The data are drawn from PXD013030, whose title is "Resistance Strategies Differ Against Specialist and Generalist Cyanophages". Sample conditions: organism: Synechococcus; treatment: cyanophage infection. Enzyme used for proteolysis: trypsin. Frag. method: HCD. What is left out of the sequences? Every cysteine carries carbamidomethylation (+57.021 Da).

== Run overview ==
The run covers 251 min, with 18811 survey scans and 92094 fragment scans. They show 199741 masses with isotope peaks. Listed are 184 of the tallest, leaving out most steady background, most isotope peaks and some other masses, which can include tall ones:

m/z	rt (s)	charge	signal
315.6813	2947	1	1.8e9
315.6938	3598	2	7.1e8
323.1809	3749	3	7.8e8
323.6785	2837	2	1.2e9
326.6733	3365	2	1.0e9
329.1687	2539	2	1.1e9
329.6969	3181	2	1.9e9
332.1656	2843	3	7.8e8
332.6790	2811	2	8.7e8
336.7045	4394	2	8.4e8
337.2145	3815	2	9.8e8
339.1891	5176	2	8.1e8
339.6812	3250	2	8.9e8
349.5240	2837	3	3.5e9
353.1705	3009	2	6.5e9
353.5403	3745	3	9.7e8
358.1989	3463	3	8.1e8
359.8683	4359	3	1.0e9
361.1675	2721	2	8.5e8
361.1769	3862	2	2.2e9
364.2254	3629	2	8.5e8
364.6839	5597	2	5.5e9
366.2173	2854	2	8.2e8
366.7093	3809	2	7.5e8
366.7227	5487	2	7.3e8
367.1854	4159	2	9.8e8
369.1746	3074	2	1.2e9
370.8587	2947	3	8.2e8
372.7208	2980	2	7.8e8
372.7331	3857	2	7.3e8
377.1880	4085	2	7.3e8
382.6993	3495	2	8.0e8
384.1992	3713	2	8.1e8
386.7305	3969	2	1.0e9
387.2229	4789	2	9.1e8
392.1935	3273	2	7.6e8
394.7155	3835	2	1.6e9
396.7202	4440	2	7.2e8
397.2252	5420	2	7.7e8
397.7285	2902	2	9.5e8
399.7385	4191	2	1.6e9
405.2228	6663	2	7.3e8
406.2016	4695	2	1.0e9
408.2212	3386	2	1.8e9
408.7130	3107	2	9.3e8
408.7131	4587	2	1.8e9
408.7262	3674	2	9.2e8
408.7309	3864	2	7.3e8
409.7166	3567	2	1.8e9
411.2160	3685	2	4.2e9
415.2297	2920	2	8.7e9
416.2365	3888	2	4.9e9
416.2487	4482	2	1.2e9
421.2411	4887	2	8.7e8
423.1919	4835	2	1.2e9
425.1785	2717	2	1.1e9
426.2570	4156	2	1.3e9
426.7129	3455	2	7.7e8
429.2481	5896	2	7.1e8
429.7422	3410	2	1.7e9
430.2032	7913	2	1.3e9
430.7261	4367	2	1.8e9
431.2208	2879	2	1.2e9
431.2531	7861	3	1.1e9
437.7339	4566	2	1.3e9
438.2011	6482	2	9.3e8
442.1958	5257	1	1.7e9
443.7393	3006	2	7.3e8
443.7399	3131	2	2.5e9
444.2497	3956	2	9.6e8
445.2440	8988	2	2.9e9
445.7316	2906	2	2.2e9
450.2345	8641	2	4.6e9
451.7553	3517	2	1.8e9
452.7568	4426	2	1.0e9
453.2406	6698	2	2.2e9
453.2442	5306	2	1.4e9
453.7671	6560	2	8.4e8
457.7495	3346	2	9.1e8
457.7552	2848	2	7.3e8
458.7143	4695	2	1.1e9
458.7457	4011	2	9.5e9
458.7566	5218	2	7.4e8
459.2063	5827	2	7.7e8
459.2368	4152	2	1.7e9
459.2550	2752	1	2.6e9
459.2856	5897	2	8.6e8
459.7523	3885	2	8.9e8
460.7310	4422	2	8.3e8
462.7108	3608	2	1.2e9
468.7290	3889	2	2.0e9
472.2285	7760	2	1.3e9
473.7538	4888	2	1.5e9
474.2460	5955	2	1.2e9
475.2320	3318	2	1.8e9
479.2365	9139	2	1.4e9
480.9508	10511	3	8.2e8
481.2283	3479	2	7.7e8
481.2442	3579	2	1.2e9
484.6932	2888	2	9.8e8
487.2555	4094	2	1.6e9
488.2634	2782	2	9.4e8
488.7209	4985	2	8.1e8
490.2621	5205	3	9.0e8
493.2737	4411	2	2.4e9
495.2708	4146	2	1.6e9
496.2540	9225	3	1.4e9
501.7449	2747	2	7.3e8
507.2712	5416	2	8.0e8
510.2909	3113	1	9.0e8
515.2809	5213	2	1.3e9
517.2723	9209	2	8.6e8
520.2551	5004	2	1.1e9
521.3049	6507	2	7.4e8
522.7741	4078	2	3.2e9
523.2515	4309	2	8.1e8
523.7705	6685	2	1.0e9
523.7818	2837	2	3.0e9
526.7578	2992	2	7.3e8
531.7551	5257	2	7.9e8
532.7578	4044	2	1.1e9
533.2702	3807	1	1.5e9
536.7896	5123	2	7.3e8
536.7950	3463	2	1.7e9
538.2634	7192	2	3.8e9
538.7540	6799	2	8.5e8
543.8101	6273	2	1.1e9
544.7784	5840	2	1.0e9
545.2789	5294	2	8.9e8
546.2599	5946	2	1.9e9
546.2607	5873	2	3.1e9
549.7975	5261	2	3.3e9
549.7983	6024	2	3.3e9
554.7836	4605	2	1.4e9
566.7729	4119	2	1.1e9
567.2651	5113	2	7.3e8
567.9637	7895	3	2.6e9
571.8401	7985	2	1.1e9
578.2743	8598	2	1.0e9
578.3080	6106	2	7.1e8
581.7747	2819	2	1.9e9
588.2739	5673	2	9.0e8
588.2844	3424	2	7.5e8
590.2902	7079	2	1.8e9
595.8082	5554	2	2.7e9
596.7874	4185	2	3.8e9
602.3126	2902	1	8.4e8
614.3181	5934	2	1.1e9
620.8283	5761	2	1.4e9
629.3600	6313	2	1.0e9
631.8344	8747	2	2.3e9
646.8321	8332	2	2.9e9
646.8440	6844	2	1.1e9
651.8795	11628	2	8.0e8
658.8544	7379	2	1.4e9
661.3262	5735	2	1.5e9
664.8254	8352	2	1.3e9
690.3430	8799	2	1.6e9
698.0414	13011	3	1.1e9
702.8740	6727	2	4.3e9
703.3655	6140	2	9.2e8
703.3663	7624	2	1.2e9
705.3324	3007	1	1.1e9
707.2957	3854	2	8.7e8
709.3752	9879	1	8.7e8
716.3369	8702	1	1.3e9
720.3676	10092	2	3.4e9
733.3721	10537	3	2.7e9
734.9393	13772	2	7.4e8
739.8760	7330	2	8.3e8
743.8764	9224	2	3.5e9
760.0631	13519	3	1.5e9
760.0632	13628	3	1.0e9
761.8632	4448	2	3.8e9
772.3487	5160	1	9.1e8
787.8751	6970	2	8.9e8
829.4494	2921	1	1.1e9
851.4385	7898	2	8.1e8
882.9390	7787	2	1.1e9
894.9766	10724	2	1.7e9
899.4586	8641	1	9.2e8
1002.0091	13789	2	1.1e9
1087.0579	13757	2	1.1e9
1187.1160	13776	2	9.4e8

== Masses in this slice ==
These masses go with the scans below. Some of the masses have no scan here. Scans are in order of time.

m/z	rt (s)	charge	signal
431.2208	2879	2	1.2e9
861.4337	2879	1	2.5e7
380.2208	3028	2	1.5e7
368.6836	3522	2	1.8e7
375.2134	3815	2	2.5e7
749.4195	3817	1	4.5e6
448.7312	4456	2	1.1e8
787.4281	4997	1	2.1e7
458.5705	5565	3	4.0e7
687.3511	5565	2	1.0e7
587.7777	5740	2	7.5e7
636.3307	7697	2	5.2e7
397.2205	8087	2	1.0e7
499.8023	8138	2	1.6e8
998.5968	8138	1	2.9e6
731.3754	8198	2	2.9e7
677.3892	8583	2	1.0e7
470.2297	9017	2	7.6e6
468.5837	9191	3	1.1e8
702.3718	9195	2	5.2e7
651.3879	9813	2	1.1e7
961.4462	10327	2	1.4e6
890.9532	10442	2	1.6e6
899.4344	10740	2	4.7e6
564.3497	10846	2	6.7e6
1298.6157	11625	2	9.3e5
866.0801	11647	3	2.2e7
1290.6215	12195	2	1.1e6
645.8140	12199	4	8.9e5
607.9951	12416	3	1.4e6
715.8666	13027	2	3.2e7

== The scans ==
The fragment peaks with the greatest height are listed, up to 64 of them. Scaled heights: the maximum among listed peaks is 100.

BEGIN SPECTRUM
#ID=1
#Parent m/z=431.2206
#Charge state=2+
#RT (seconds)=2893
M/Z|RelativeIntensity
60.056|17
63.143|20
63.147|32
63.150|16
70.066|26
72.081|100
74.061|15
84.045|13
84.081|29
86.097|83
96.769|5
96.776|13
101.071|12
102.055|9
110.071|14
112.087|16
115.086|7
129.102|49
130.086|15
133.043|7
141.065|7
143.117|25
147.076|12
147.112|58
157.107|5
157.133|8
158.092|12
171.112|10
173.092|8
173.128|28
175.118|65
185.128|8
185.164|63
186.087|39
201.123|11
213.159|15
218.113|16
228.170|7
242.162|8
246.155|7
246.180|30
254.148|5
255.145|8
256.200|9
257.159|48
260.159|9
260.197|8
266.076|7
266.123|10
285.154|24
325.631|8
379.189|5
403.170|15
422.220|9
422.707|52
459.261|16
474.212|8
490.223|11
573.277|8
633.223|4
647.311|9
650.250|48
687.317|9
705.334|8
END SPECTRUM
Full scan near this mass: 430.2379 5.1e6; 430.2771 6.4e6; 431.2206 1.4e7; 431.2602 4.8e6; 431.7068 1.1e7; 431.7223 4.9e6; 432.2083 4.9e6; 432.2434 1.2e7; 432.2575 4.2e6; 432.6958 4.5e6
ID: RMDAVNR, 0.90
Explained peaks:
Imm-V 72.081
y1 175.118
p-NH3++ 422.707
internal-AVN 285.154
Imm-R-NH3 112.087
y4 459.261
b3 403.170
y1-NH3 158.092
p-H2O++ 422.220
b6 687.317
y6 705.334
b4 474.212
b5 573.277
y1-H2O 157.107

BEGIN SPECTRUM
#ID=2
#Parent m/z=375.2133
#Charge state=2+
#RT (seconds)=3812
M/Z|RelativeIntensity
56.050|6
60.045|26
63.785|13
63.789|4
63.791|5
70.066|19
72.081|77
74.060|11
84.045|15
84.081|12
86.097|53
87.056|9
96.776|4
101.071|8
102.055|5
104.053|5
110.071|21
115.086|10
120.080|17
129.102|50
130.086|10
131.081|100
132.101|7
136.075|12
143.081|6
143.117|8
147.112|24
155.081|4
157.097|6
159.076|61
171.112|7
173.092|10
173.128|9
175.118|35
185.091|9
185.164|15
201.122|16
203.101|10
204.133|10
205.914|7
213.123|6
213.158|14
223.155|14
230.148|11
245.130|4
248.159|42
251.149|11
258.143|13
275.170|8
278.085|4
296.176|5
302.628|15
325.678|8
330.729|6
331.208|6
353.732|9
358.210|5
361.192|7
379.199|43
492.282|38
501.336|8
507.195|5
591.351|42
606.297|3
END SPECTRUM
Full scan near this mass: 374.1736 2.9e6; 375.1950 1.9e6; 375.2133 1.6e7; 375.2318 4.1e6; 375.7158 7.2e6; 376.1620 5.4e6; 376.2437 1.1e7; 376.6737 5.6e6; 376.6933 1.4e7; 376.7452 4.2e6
ID: SAVIMTK, 0.98
Explained peaks:
a2 131.081
Imm-V 72.081
b2 159.076
Imm-L/I 86.097
y1-H2O 129.102
y3 379.199
y2 248.159
y5 591.351
y4 492.282
a1 60.045
y1 147.112
internal-VI-CO 185.164
internal-VI 213.158
b3 258.143
Imm-K-NH3 84.081
a3 230.148
Imm-T 74.060
y1-NH3 130.086
internal-AV-CO 143.117
internal-AV 171.112
y3-H2O 361.192
y5++ 296.176
Imm-M 104.053
internal-IM 245.130

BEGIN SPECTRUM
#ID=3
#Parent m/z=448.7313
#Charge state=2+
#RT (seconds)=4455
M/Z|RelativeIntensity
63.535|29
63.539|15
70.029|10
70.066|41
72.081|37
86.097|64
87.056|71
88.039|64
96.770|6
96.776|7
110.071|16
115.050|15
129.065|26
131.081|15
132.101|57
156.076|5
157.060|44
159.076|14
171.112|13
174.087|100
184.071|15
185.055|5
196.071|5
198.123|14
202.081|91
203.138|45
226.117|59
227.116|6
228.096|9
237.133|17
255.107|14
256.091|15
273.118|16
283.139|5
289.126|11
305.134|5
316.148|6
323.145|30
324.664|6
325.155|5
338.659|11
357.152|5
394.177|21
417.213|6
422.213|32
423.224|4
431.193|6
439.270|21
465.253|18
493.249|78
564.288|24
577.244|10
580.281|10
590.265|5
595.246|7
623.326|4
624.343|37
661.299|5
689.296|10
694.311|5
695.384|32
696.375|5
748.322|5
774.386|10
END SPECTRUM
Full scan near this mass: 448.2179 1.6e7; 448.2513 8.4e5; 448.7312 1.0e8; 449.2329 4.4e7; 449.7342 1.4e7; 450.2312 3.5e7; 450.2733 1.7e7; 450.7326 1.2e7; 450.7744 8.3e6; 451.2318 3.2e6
ID: NSAYKWK, 0.80
Explained peaks:
a2 174.087
b2 202.081
a1 87.056
y4 624.343
y5 695.384
b3 273.118
b3-NH3 256.091
b2-H2O 184.071
b3-H2O 255.107
b2-NH3 185.055

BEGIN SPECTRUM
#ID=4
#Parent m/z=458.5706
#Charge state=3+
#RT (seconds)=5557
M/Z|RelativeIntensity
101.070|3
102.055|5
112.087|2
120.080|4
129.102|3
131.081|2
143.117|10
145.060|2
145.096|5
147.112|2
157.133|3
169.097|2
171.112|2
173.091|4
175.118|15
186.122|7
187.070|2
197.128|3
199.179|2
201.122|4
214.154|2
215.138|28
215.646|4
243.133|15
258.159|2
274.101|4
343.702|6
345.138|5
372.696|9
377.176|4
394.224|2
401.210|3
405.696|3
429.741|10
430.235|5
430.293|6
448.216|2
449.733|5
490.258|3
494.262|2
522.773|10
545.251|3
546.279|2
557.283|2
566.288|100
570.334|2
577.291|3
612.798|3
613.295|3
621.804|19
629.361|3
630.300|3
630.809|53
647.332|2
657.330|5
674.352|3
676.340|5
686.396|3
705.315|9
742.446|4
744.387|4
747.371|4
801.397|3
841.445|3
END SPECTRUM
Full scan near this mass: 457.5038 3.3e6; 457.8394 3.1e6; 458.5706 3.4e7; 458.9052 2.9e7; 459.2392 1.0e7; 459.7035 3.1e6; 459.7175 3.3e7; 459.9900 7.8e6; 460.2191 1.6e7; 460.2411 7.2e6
ID: IESGEAIEDVRR, 0.99
Explained peaks:
y10++ 566.288
y11++ 630.809
a2 215.138
y11-H2O++ 621.804
b2 243.133
y1 175.118
y7++ 429.741
y9++ 522.773
y5-NH3 657.330
internal-SGEA 345.138
Imm-E 102.055
internal-ESG 274.101
y3++ 215.646
y7-NH3 841.445
y5 674.352
y10-H2O++ 557.283
y8++ 494.262
y6++ 394.224
Imm-R-NH3 112.087
internal-GE 187.070
internal-SG 145.060

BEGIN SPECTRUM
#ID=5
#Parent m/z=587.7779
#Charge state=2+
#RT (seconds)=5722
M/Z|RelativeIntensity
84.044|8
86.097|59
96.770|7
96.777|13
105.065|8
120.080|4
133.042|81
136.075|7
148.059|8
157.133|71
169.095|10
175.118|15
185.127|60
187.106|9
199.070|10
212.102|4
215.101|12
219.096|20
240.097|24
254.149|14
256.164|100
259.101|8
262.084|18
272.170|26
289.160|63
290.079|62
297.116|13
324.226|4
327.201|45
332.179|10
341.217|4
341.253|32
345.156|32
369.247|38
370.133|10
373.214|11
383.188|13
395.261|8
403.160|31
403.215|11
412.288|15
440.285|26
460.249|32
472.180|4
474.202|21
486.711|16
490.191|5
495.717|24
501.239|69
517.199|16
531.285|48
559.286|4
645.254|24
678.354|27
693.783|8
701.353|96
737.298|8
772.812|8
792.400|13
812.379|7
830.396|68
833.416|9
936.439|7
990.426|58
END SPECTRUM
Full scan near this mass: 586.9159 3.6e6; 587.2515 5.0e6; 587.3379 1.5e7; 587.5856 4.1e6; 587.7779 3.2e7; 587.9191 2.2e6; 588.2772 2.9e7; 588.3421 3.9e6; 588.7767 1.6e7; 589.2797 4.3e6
ID: unidentified

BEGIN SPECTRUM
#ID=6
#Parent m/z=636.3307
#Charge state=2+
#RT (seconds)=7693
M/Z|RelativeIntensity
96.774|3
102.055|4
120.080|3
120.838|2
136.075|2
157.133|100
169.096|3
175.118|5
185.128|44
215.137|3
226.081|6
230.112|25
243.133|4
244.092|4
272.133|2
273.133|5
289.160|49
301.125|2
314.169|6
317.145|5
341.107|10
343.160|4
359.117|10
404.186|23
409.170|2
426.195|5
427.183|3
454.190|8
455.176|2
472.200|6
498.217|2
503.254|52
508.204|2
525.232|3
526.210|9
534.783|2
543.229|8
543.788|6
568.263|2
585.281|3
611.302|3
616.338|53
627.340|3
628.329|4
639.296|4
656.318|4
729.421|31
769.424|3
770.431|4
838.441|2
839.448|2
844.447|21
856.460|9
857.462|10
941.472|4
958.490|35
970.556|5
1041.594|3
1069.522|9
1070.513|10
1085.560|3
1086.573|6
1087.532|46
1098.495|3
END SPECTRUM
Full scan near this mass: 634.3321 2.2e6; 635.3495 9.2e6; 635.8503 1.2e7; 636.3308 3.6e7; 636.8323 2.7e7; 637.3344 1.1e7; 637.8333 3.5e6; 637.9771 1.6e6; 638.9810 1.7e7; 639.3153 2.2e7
ID: AIENDLIVDNR, 0.65 / ALENDLIVDNR, 0.30
Explained peaks for the first candidate:
a2 157.133
y5 616.338
y4 503.254
y2 289.160
y9 1087.532
b2 185.128
y8 958.490
y6 729.421
y3 404.186
y7 844.447
internal-END 359.117
internal-END-H2O 341.107
y9-NH3 1070.513
b5-NH3 526.210
y9-H2O 1069.522
b3 314.169
internal-EN-H2O 226.081
internal-IEND 472.200
y1 175.118
Imm-E 102.055
b6-NH3 639.296
internal-IE 243.133
internal-NDL 343.160
a6 628.329
b6 656.318
internal-EN 244.092
y8-NH3 941.472
b5-H2O 525.232
internal-IE-CO 215.137
y2-NH3 272.133

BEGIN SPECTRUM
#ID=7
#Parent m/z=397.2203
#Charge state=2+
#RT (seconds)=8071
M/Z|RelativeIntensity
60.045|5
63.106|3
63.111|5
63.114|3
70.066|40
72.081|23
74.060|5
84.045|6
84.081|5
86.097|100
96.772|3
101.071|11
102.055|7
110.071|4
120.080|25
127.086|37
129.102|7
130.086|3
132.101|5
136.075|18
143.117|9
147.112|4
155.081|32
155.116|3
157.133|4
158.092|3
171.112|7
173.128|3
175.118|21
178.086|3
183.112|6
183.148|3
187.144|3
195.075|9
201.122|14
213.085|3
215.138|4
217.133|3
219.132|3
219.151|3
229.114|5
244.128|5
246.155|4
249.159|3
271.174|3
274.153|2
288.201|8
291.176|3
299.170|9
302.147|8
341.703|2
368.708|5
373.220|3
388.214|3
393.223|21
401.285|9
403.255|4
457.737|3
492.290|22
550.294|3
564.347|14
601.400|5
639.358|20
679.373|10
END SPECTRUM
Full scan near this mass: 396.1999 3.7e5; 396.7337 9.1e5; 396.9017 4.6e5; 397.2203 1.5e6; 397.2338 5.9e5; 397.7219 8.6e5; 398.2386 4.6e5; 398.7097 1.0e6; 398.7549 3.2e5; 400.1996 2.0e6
ID: GPFVFAR, 0.95
Explained peaks:
Imm-P 70.066
a2 127.086
b2 155.081
Imm-F 120.080
Imm-V 72.081
y4 492.290
y1 175.118
y3 393.223
y5 639.358
b3 302.147
y6++ 368.708
y2 246.155
p-H2O++ 388.214
y1-NH3 158.092
a3 274.153

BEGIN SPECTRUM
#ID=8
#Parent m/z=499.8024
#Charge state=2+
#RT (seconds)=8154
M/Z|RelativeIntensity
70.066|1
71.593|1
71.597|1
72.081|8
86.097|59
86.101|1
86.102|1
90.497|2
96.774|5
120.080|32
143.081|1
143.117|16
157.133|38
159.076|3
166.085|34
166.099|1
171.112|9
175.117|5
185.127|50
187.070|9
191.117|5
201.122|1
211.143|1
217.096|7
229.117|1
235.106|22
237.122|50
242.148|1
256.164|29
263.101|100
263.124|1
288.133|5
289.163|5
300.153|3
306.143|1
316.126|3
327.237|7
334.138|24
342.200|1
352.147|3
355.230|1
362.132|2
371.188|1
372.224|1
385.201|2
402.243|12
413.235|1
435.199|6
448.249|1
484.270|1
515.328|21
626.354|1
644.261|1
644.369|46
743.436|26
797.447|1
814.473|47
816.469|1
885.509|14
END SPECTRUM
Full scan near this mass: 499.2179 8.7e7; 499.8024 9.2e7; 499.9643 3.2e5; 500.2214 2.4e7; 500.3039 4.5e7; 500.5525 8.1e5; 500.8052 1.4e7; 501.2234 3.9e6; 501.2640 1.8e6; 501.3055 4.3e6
ID: LAAVELINR, 0.99
Explained peaks:
Imm-L/I 86.097
b2 185.127
y7 814.473
y5 644.369
a2 157.133
b3 256.164
y6 743.436
y4 515.328
internal-AV-CO 143.117
y8 885.509
y3 402.243
internal-AV 171.112
Imm-V 72.081
a4 327.237
y1 175.117
y2 289.163
internal-AVE 300.153
internal-AA 143.081
internal-AVEL 413.235
internal-AAV 242.148
internal-VE-CO 201.122
y5-H2O 626.354
y6++ 372.224
internal-VEL 342.200
y7-NH3 797.447
b4 355.230
b5 484.270
internal-VE 229.117
internal-AAVE 371.188

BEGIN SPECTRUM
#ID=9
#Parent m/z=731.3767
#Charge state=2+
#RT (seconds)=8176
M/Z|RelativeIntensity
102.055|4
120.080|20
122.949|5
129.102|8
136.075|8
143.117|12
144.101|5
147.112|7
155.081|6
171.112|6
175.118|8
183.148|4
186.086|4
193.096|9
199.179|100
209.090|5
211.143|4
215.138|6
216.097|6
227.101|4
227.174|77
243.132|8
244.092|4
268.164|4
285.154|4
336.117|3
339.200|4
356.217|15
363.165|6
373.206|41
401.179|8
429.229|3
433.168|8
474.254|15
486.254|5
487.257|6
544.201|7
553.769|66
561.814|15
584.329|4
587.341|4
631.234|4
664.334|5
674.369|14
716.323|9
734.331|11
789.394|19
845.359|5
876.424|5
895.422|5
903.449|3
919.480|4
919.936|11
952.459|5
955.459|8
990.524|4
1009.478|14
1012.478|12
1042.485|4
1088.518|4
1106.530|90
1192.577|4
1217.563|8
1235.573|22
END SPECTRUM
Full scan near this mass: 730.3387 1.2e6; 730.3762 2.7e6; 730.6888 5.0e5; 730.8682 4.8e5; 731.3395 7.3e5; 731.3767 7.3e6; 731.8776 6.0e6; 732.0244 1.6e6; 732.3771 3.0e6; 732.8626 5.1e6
ID: LIEPGYDSLTPEK, 0.99
Explained peaks:
a2 199.179
y10 1106.530
b2 227.174
y10++ 553.769
y3 373.206
y11 1235.573
y7 789.394
b3 356.217
y4 474.254
y6 674.369
y9 1009.478
Imm-Y 136.075
internal-PGYD 433.168
internal-IE 243.132
y11-H2O 1217.563
y1-H2O 129.102
y1 147.112
internal-PG 155.081
internal-LT 215.138
internal-EP-H2O 209.090
y8 952.459
y5 587.341
internal-EP 227.101
y10-H2O 1088.518
Imm-E 102.055
internal-GYD 336.117

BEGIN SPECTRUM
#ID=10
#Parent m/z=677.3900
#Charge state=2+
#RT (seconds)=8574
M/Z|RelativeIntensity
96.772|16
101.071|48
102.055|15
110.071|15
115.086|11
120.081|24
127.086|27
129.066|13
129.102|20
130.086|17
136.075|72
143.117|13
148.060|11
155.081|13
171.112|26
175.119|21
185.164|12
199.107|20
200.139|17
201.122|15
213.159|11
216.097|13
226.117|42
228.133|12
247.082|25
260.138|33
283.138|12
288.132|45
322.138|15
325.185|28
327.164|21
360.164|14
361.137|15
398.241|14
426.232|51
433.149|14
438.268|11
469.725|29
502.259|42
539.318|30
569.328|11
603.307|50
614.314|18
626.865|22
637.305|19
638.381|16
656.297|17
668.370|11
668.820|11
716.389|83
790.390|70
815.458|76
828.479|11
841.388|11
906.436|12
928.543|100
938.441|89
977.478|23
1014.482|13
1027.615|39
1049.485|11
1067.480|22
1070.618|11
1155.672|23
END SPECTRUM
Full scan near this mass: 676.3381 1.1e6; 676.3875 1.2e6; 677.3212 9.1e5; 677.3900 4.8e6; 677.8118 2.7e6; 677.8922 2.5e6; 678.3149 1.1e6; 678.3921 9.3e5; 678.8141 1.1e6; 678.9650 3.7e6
ID: TPQVLVLTPTRE, 0.99
Explained peaks:
y8 928.543
y6 716.389
y7 815.458
b4 426.232
y5 603.307
Imm-Q 101.071
y4 502.259
y9 1027.615
b5 539.318
internal-PQV 325.185
a2 171.112
y10 1155.672
y11++ 626.865
b3 327.164
b2 199.107
b6 638.381
Imm-E 102.055
a4 398.241
y1 148.060
internal-PQVL 438.268
y10-H2O++ 569.328

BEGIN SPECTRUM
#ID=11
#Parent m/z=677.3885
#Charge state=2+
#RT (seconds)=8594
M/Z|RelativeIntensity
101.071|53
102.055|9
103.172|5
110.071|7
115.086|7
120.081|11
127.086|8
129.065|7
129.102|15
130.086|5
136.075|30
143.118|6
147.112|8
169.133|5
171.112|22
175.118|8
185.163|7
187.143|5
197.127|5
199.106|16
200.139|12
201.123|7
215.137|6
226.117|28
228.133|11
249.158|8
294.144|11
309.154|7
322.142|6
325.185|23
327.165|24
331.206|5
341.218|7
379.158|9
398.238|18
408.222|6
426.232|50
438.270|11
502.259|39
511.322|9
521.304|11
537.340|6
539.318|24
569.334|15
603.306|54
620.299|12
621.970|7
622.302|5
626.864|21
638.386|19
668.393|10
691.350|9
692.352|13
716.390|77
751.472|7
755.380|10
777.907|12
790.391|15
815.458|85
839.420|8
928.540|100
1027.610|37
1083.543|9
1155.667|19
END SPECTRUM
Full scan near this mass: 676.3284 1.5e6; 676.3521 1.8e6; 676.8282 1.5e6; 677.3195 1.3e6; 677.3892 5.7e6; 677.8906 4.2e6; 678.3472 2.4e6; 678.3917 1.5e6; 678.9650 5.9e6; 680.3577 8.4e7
The same precursor as scan 10 and at about the same time. The peaks in common include that scan's y4, y5, y6, y7, y8, y9, y10 and y11++.
ID: TPQVLVLTPTRE, 0.99
Explained peaks:
y8 928.540
y7 815.458
y6 716.390
y5 603.306
Imm-Q 101.071
b4 426.232
y4 502.259
y9 1027.610
internal-PQ 226.117
b5 539.318
b3 327.165
internal-PQV 325.185
a2 171.112
y11++ 626.864
y10 1155.667
b6 638.386
a4 398.238
b2 199.106
y10-H2O++ 569.334
internal-QV-CO 200.139
internal-QV 228.133
b5-H2O 521.304
internal-PQVL 438.270
a5 511.322
Imm-E 102.055
b3-H2O 309.154
internal-QVL 341.218
b7 751.472
b4-H2O 408.222
internal-LT 215.137
internal-PQVLV 537.340
internal-LT-CO 187.143
internal-LT-H2O 197.127

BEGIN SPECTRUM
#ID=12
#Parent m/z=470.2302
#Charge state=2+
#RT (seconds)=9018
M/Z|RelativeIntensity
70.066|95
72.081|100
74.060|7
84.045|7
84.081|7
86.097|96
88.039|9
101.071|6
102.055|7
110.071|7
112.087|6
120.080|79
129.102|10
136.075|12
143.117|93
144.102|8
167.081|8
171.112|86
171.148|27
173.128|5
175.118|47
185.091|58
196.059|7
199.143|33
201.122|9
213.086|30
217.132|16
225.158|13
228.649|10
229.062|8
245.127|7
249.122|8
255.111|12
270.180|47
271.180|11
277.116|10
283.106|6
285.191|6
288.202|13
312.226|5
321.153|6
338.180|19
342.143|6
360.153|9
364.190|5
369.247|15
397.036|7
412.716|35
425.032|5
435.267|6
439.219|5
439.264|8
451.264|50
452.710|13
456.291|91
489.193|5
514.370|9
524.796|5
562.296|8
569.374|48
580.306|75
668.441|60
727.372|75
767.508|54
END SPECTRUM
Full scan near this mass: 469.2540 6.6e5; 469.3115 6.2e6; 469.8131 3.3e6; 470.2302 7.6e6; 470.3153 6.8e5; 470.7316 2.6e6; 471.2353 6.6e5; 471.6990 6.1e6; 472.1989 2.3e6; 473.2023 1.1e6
ID: DPFELYR, 0.99
Explained peaks:
Imm-L/I 86.097
Imm-P 70.066
Imm-F 120.080
y5 727.372
y4 580.306
a2 185.091
y3 451.264
y1 175.118
y6++ 412.716
b2 213.086
y2 338.180
internal-PF-CO 217.132
Imm-Y 136.075
internal-FE 277.116
a1 88.039
b3 360.153
internal-FE-CO 249.122
y4-H2O 562.296
Imm-E 102.055
internal-PF 245.127
Imm-E-H2O 84.045
Imm-R-NH3 112.087
b3-H2O 342.143
y2-NH3 321.153
y5++ 364.190
b4 489.193

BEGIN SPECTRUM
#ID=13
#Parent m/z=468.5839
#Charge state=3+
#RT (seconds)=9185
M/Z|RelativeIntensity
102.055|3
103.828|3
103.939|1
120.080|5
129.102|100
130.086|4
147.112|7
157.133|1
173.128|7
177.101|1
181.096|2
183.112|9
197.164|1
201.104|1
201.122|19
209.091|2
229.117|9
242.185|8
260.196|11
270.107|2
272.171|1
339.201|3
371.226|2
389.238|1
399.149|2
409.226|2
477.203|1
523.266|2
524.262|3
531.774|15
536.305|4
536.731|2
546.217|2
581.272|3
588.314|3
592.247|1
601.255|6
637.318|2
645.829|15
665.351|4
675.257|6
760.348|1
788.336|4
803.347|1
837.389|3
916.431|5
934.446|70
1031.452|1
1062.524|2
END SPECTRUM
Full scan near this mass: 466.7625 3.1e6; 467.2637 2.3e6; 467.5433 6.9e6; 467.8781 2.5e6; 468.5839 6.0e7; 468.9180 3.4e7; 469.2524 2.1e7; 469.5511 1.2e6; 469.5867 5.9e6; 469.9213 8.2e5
ID: LDLKPGDEFEIK, 0.99
Explained peaks:
y1-H2O 129.102
y8 934.446
a2 201.122
y11++ 645.829
y9++ 531.774
y2 260.196
b2 229.117
y2-H2O 242.185
y1 147.112
internal-PGDEFE 675.257
Imm-F 120.080
y8-H2O 916.431
y4 536.305
y5 665.351
y1-NH3 130.086
y7 837.389
Imm-E 102.055
y10++ 588.314
internal-PGD 270.107
internal-PGDE 399.149
y9-NH3++ 523.266
y3-H2O 371.226
y11-NH3++ 637.318
internal-PGDEF 546.217
y3 389.238

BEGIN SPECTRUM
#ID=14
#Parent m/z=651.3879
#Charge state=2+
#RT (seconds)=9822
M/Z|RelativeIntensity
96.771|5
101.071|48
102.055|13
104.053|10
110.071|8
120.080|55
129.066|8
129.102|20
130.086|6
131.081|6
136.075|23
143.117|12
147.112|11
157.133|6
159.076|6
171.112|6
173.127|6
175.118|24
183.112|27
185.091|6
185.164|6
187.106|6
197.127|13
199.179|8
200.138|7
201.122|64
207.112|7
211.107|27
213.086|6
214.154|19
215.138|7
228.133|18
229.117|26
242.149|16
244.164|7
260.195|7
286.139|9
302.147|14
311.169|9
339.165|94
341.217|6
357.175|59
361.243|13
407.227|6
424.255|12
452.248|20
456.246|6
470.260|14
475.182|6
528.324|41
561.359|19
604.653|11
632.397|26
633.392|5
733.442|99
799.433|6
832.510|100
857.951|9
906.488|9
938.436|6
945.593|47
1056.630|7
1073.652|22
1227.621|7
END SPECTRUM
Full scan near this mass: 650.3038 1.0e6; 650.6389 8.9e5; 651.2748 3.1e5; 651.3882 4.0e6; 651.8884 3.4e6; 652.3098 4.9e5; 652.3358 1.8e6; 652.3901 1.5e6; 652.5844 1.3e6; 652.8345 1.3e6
ID: EVQIVTASLTLK, 0.99
Explained peaks:
y8 832.510
y7 733.442
b3-H2O 339.165
a2 201.122
b3 357.175
Imm-Q 101.071
y9 945.593
y10-H2O++ 528.324
b2-H2O 211.107
y6 632.397
b2 229.117
y10 1073.652
y1-H2O 129.102
b4-H2O 452.248
y5 561.359
internal-QI-CO 214.154
internal-VQ 228.133
internal-QI 242.149
b4 470.260
internal-LT-H2O 197.127
y3 361.243
a1 102.055
y1 147.112
y10-NH3 1056.630
internal-LT 215.138
internal-VQ-CO 200.138
y2 260.195
internal-AS-CO 131.081
internal-VQI 341.217
internal-AS 159.076
y1-NH3 130.086

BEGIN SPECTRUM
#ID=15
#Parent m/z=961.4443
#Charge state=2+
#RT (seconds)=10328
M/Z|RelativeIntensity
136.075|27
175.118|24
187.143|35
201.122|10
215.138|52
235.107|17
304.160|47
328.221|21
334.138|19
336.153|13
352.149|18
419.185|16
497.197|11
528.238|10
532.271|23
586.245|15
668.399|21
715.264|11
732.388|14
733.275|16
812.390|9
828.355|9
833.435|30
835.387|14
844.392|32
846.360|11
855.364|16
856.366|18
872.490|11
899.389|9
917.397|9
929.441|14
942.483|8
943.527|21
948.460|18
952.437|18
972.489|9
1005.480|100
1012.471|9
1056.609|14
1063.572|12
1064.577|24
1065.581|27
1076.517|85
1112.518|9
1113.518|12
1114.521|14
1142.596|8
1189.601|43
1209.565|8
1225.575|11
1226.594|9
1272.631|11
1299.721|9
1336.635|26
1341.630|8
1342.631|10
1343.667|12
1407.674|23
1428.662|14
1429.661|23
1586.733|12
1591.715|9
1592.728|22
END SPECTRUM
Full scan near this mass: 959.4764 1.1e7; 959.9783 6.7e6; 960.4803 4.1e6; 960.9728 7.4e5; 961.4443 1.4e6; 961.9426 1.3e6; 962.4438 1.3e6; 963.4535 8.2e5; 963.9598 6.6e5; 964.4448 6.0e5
ID: YSTYAM(+15.99)LAGDTSILDER, 0.99
Explained peaks:
y9 1005.480
y10 1076.517
y2 304.160
y11 1189.601
y7 833.435
Imm-Y 136.075
y12 1336.635
y1 175.118
y4 532.271
y13 1407.674
b3-H2O 334.138
p-H2O++ 952.437
b3 352.149
y8 948.460
internal-YA 235.107
y3 419.185
b6 733.275
b5 586.245
p-CH4SO++ 929.441
y6 732.388
internal-TYA 336.153
y13-CH4SO 1343.667
y12-CH4SO 1272.631
b7 846.360
b4-H2O 497.197
internal-SI 201.122
b7-H2O 828.355
b8 917.397
b8-H2O 899.389

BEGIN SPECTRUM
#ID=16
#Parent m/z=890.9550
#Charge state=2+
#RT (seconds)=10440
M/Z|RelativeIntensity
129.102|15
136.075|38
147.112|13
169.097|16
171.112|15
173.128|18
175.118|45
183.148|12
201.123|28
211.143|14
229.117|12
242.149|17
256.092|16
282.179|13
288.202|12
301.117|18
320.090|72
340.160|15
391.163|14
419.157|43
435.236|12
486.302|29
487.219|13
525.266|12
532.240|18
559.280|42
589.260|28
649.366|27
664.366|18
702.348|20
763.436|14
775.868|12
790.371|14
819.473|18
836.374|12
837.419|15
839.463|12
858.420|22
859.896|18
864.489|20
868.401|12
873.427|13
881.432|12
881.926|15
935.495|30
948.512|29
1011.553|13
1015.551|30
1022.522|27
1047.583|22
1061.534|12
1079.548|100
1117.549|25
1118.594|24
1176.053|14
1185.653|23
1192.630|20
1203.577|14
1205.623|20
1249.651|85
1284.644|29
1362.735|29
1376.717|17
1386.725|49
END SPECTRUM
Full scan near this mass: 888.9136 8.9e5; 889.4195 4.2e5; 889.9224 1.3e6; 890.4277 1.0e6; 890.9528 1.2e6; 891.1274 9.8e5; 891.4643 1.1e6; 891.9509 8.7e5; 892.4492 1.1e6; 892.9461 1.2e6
ID: DGM(+15.99)VLGLGSGSTAALM(+15.99)IR, 0.90
Explained peaks:
y11 1079.548
y13 1249.651
b3 320.090
y1 175.118
b4 419.157
y9 935.495
y11-CH4SO 1015.551
y14 1362.735
b6 589.260
y10 1022.522
y13-CH4SO 1185.653
b7 702.348
y12 1192.630
b5 532.240
b3-CH4SO 256.092
a4 391.163
y3 435.236
y2 288.202
y11-H2O 1061.534
b6-CH4SO 525.266

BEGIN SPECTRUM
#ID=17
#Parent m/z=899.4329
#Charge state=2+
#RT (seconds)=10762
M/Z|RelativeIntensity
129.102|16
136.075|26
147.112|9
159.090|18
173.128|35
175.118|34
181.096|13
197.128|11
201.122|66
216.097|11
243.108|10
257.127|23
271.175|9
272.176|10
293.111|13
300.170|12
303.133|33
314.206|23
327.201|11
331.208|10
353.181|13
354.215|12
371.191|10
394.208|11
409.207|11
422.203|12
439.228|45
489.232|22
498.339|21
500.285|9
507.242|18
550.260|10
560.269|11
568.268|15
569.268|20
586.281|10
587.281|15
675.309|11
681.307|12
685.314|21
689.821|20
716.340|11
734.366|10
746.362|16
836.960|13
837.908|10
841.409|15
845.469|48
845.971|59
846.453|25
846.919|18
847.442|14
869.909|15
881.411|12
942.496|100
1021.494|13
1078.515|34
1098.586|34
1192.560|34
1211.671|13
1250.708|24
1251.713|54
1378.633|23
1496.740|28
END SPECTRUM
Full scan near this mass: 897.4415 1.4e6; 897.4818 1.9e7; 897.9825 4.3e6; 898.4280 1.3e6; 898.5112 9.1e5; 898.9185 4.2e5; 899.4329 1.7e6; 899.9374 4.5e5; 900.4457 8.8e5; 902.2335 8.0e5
ID: no reliable match

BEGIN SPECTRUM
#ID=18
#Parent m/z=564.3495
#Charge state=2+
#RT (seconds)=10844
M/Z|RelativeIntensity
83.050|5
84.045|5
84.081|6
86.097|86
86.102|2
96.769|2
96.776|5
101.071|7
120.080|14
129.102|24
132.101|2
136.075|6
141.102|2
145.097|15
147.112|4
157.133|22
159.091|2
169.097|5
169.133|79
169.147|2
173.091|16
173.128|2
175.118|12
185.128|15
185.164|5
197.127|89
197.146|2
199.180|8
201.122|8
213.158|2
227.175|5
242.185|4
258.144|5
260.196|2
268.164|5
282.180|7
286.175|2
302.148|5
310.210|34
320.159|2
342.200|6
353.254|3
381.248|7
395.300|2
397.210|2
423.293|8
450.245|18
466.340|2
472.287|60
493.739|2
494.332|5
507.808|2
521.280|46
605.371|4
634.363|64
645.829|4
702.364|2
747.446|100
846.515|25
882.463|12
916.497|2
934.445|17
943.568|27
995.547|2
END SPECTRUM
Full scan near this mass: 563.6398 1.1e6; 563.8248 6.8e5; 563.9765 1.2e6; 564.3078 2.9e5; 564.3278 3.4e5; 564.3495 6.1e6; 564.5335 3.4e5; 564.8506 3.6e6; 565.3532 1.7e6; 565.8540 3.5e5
ID: LAPVILAFQR, 0.99
Explained peaks:
y6 747.446
internal-PV 197.127
Imm-L/I 86.097
internal-PV-CO 169.133
y5 634.363
y8++ 472.287
y4 521.280
internal-PVI 310.210
y8 943.568
y7 846.515
a2 157.133
y3 450.245
b2 185.128
Imm-F 120.080
y1 175.118
internal-IL-CO 199.180
internal-PVIL 423.293
Imm-Q 101.071
b4 381.248
b3 282.180
internal-IL 227.175
internal-VI-CO 185.164
Imm-Q-NH3 84.045
internal-APV 268.164
b5 494.332
internal-AP 169.097
a4 353.254
internal-VI 213.158
internal-AP-CO 141.102
y9++ 507.808
a5 466.340

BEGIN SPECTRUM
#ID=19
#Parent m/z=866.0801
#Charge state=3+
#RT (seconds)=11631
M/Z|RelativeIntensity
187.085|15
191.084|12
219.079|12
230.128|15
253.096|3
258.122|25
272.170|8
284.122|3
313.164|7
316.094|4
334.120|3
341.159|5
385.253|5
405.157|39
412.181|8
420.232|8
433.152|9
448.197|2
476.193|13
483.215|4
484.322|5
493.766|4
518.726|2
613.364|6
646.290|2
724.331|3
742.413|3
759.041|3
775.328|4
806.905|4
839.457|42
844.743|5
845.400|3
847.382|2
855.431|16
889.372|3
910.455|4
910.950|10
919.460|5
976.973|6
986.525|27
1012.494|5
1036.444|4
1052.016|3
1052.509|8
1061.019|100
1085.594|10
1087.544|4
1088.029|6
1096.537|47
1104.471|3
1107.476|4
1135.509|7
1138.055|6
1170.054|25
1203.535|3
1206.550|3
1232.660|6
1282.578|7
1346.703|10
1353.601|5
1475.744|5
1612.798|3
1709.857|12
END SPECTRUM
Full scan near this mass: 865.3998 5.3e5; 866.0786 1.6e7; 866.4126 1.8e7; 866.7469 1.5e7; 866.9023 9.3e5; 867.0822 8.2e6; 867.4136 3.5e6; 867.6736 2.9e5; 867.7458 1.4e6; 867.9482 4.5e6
ID: AWM(+15.99)APADQPHENFVFPEEVLPR, 0.99
Explained peaks:
y18++ 1061.019
y19++ 1096.537
y7 839.457
b3 405.157
y8 986.525
b2 258.122
y20++ 1170.054
y14++ 855.431
a2 230.128
b4 476.193
internal-M(+15.99)A-CO 191.084
internal-M(+15.99)A 219.079
y14 1709.857
y11 1346.703
y9 1085.594
y15-NH3++ 910.950
internal-PADQ 412.181
y2 272.170
y7++ 420.232
y18-NH3++ 1052.509
y20-CH4SO++ 1138.055
y10 1232.660
y5 613.364
y16++ 976.973
y19-NH3++ 1088.029
y12 1475.744
y17++ 1012.494
y15++ 919.460
b3-CH4SO 341.159
y4 484.322
y3 385.253
p-CH4SO+++ 844.743
y15-H2O++ 910.455
y13++ 806.905
y8++ 493.766
internal-PAD 284.122
internal-WM(+15.99) 334.120
y18-H2O++ 1052.016
y13 1612.798
a4 448.197
internal-PADQPH 646.290

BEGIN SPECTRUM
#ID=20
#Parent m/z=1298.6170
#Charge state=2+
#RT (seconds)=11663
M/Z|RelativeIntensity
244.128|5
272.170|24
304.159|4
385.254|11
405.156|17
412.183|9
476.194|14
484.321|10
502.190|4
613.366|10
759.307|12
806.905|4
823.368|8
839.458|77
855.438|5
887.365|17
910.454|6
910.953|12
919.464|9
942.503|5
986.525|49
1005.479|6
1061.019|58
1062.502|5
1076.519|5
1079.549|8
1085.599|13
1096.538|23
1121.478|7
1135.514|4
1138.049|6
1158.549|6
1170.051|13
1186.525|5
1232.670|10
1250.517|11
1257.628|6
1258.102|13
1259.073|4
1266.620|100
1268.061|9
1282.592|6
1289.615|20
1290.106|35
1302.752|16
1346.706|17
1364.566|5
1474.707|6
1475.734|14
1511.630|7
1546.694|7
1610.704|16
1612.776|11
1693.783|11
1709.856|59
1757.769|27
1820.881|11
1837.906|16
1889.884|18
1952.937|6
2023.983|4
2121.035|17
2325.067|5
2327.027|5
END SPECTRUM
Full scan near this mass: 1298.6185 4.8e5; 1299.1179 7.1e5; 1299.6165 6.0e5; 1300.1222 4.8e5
Same neutral mass as scan 19, at another charge. Shared peaks include scan 19's y12, y13++, y14, y14++, y15++, y18++, y19++ and y20++.
ID: AWM(+15.99)APADQPHENFVFPEEVLPR, 0.99
Explained peaks:
p-CH4SO++ 1266.620
y7 839.458
y14 1709.856
y18++ 1061.019
y8 986.525
p-NH3++ 1290.106
b15 1757.769
y2 272.170
y19++ 1096.538
p-H2O++ 1289.615
y11 1346.706
b8 887.365
y18 2121.035
b3 405.156
b14 1610.704
y15 1837.906
y12 1475.734
b4 476.194
y20++ 1170.051
y9 1085.599
y15-NH3++ 910.953
b7 759.307
y3 385.254
y15-NH3 1820.881
b11 1250.517
y5 613.366
y4 484.321
y10 1232.670
internal-PADQ 412.183
y15++ 919.464
b8-CH4SO 823.368
b10 1121.478
b14-CH4SO 1546.694
b13 1511.630
y20-CH4SO++ 1138.049
y15-H2O++ 910.454
y16 1952.937
b20 2325.067
b11-CH4SO 1186.525
y14++ 855.438
b12 1364.566
y13++ 806.905
y17 2023.983

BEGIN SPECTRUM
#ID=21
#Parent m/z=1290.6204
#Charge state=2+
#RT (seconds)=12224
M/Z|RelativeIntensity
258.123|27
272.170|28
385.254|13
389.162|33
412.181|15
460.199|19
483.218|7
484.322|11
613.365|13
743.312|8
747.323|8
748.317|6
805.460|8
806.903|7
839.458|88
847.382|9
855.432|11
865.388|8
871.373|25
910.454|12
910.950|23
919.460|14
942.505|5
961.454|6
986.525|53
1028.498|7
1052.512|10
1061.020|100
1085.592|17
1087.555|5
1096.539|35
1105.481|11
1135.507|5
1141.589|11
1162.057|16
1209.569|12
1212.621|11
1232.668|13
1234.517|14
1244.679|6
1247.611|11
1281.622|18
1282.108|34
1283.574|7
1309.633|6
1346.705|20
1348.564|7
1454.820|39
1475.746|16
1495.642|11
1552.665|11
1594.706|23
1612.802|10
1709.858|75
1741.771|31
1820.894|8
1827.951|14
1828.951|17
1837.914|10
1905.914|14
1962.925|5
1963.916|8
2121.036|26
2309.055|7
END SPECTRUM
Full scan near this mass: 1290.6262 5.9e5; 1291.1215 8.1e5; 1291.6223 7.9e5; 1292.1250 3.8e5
Relative to scan 19, this peptide measures about 15.99 Da lighter. Recurring here: scan 19's y12, y13, y13++, y14, y14++, y15++, y18++ and y19++. Shifted by that mass, divided by the ion's charge: that scan's b3 to 389.162, b4 to 460.199, y20++ to 1162.057.
ID: AWMAPADQPHENFVFPEEVLPR, 0.99
Explained peaks:
y18++ 1061.020
y7 839.458
y14 1709.858
y8 986.525
y19++ 1096.539
p-NH3++ 1282.108
b3 389.162
b15 1741.771
y2 272.170
b2 258.123
y18 2121.036
b8 871.373
y15-NH3++ 910.950
b14 1594.706
y11 1346.705
b4 460.199
y9 1085.592
y12 1475.746
y20++ 1162.057
internal-PADQ 412.181
y15++ 919.460
b11 1234.517
y3 385.254
y5 613.365
y10 1232.668
y15-H2O++ 910.454
y14++ 855.432
b13 1495.642
y4 484.322
b10 1105.481
y15 1837.914
y13 1612.802
y18-NH3++ 1052.512
y15-NH3 1820.894
b7 743.312
y13++ 806.903
b12 1348.564
b20 2309.055
b13++ 748.317

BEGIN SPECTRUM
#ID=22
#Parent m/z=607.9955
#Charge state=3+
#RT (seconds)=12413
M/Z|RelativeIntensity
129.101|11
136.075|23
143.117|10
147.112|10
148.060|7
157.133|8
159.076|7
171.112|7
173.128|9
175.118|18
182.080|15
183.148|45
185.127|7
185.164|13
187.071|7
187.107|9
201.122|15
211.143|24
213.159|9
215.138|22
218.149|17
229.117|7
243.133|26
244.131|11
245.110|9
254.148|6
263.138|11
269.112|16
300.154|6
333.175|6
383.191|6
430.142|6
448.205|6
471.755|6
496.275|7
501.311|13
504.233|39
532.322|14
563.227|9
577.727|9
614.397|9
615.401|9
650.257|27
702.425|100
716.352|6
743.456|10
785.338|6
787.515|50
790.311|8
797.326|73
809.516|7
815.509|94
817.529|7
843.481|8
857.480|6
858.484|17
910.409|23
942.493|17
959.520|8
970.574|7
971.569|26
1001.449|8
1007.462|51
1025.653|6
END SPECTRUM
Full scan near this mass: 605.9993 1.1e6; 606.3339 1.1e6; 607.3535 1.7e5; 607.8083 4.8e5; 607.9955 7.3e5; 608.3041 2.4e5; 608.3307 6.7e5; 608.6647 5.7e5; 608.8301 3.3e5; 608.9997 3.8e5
ID: RIVYLGLPLFSDDDAK, 0.99
Explained peaks:
b6 702.425
b7 815.509
y7 797.326
y9 1007.462
a7 787.515
internal-LP-CO 183.148
y9++ 504.233
y6 650.257
internal-LP 211.143
y8 910.409
Imm-Y 136.075
y2 218.149
y2-NH3 201.122
b4 532.322
internal-IV-CO 185.164
internal-VY 263.138
y1-H2O 129.101
y1 147.112
internal-LG-CO 143.117
y5 563.227
internal-IV 213.159
internal-DA-CO 159.076
internal-LG 171.112
internal-DA 187.071
y4 448.205
y3 333.175
b9 1025.653

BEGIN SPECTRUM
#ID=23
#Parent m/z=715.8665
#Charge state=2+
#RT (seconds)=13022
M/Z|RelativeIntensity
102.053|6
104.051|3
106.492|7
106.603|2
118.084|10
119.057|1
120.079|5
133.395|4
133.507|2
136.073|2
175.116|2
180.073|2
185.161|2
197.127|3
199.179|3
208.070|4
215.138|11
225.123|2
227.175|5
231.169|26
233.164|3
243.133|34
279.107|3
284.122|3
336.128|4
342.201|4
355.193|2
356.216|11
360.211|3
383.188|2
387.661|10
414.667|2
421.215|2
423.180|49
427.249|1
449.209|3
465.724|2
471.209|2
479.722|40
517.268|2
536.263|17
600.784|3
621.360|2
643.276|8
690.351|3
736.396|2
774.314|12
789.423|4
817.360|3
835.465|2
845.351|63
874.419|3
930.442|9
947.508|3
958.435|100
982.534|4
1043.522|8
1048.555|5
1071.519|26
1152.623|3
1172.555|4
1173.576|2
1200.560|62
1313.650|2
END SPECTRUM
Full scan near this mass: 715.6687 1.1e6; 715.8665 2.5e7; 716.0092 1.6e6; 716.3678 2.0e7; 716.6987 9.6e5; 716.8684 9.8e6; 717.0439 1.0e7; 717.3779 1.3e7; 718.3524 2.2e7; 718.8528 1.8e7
ID: RGDNAEMAIIELV, 0.99
Explained peaks:
b9 958.435
b8 845.351
b11 1200.560
b8++ 423.180
b9++ 479.722
internal-IE 243.133
b10 1071.519
y2 231.169
b10++ 536.263
b7 774.314
internal-IE-CO 215.138
internal-IIE 356.216
y1 118.084
b7++ 387.661
a9 930.442
b6 643.276
a10 1043.522
Imm-E 102.053
internal-II 227.175
y3-H2O 342.201
internal-II-CO 199.179
y3 360.211
Imm-M 104.051
b11++ 600.784
a8 817.360
internal-IE-H2O 225.123
b12 1313.650
b8-NH3++ 414.667
b9-NH3++ 471.209

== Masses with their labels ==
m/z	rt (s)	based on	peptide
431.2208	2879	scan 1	RMDAVNR
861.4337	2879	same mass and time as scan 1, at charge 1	RMDAVNR
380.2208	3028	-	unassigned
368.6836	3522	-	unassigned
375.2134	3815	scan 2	SAVIMTK
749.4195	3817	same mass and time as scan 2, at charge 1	SAVIMTK
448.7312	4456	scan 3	NSAYKWK (uncertain)
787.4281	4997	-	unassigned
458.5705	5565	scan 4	IESGEAIEDVRR
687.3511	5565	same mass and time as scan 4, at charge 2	IESGEAIEDVRR
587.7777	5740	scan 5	unassigned
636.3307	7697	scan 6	AIENDLIVDNR (I or L uncertain)
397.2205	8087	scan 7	GPFVFAR
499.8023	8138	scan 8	LAAVELINR
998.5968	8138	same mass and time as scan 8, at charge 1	LAAVELINR
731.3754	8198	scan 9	LIEPGYDSLTPEK
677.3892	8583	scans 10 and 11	TPQVLVLTPTRE
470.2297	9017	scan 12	DPFELYR
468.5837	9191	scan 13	LDLKPGDEFEIK
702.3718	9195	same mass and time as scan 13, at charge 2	LDLKPGDEFEIK
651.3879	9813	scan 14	EVQIVTASLTLK
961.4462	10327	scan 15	YSTYAM(+15.99)LAGDTSILDER
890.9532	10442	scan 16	DGM(+15.99)VLGLGSGSTAALM(+15.99)IR
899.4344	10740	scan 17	unassigned
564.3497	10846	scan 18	LAPVILAFQR
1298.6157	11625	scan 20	AWM(+15.99)APADQPHENFVFPEEVLPR
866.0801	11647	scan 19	AWM(+15.99)APADQPHENFVFPEEVLPR
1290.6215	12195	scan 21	AWMAPADQPHENFVFPEEVLPR
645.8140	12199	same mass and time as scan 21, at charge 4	AWMAPADQPHENFVFPEEVLPR
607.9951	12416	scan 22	RIVYLGLPLFSDDDAK
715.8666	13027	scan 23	RGDNAEMAIIELV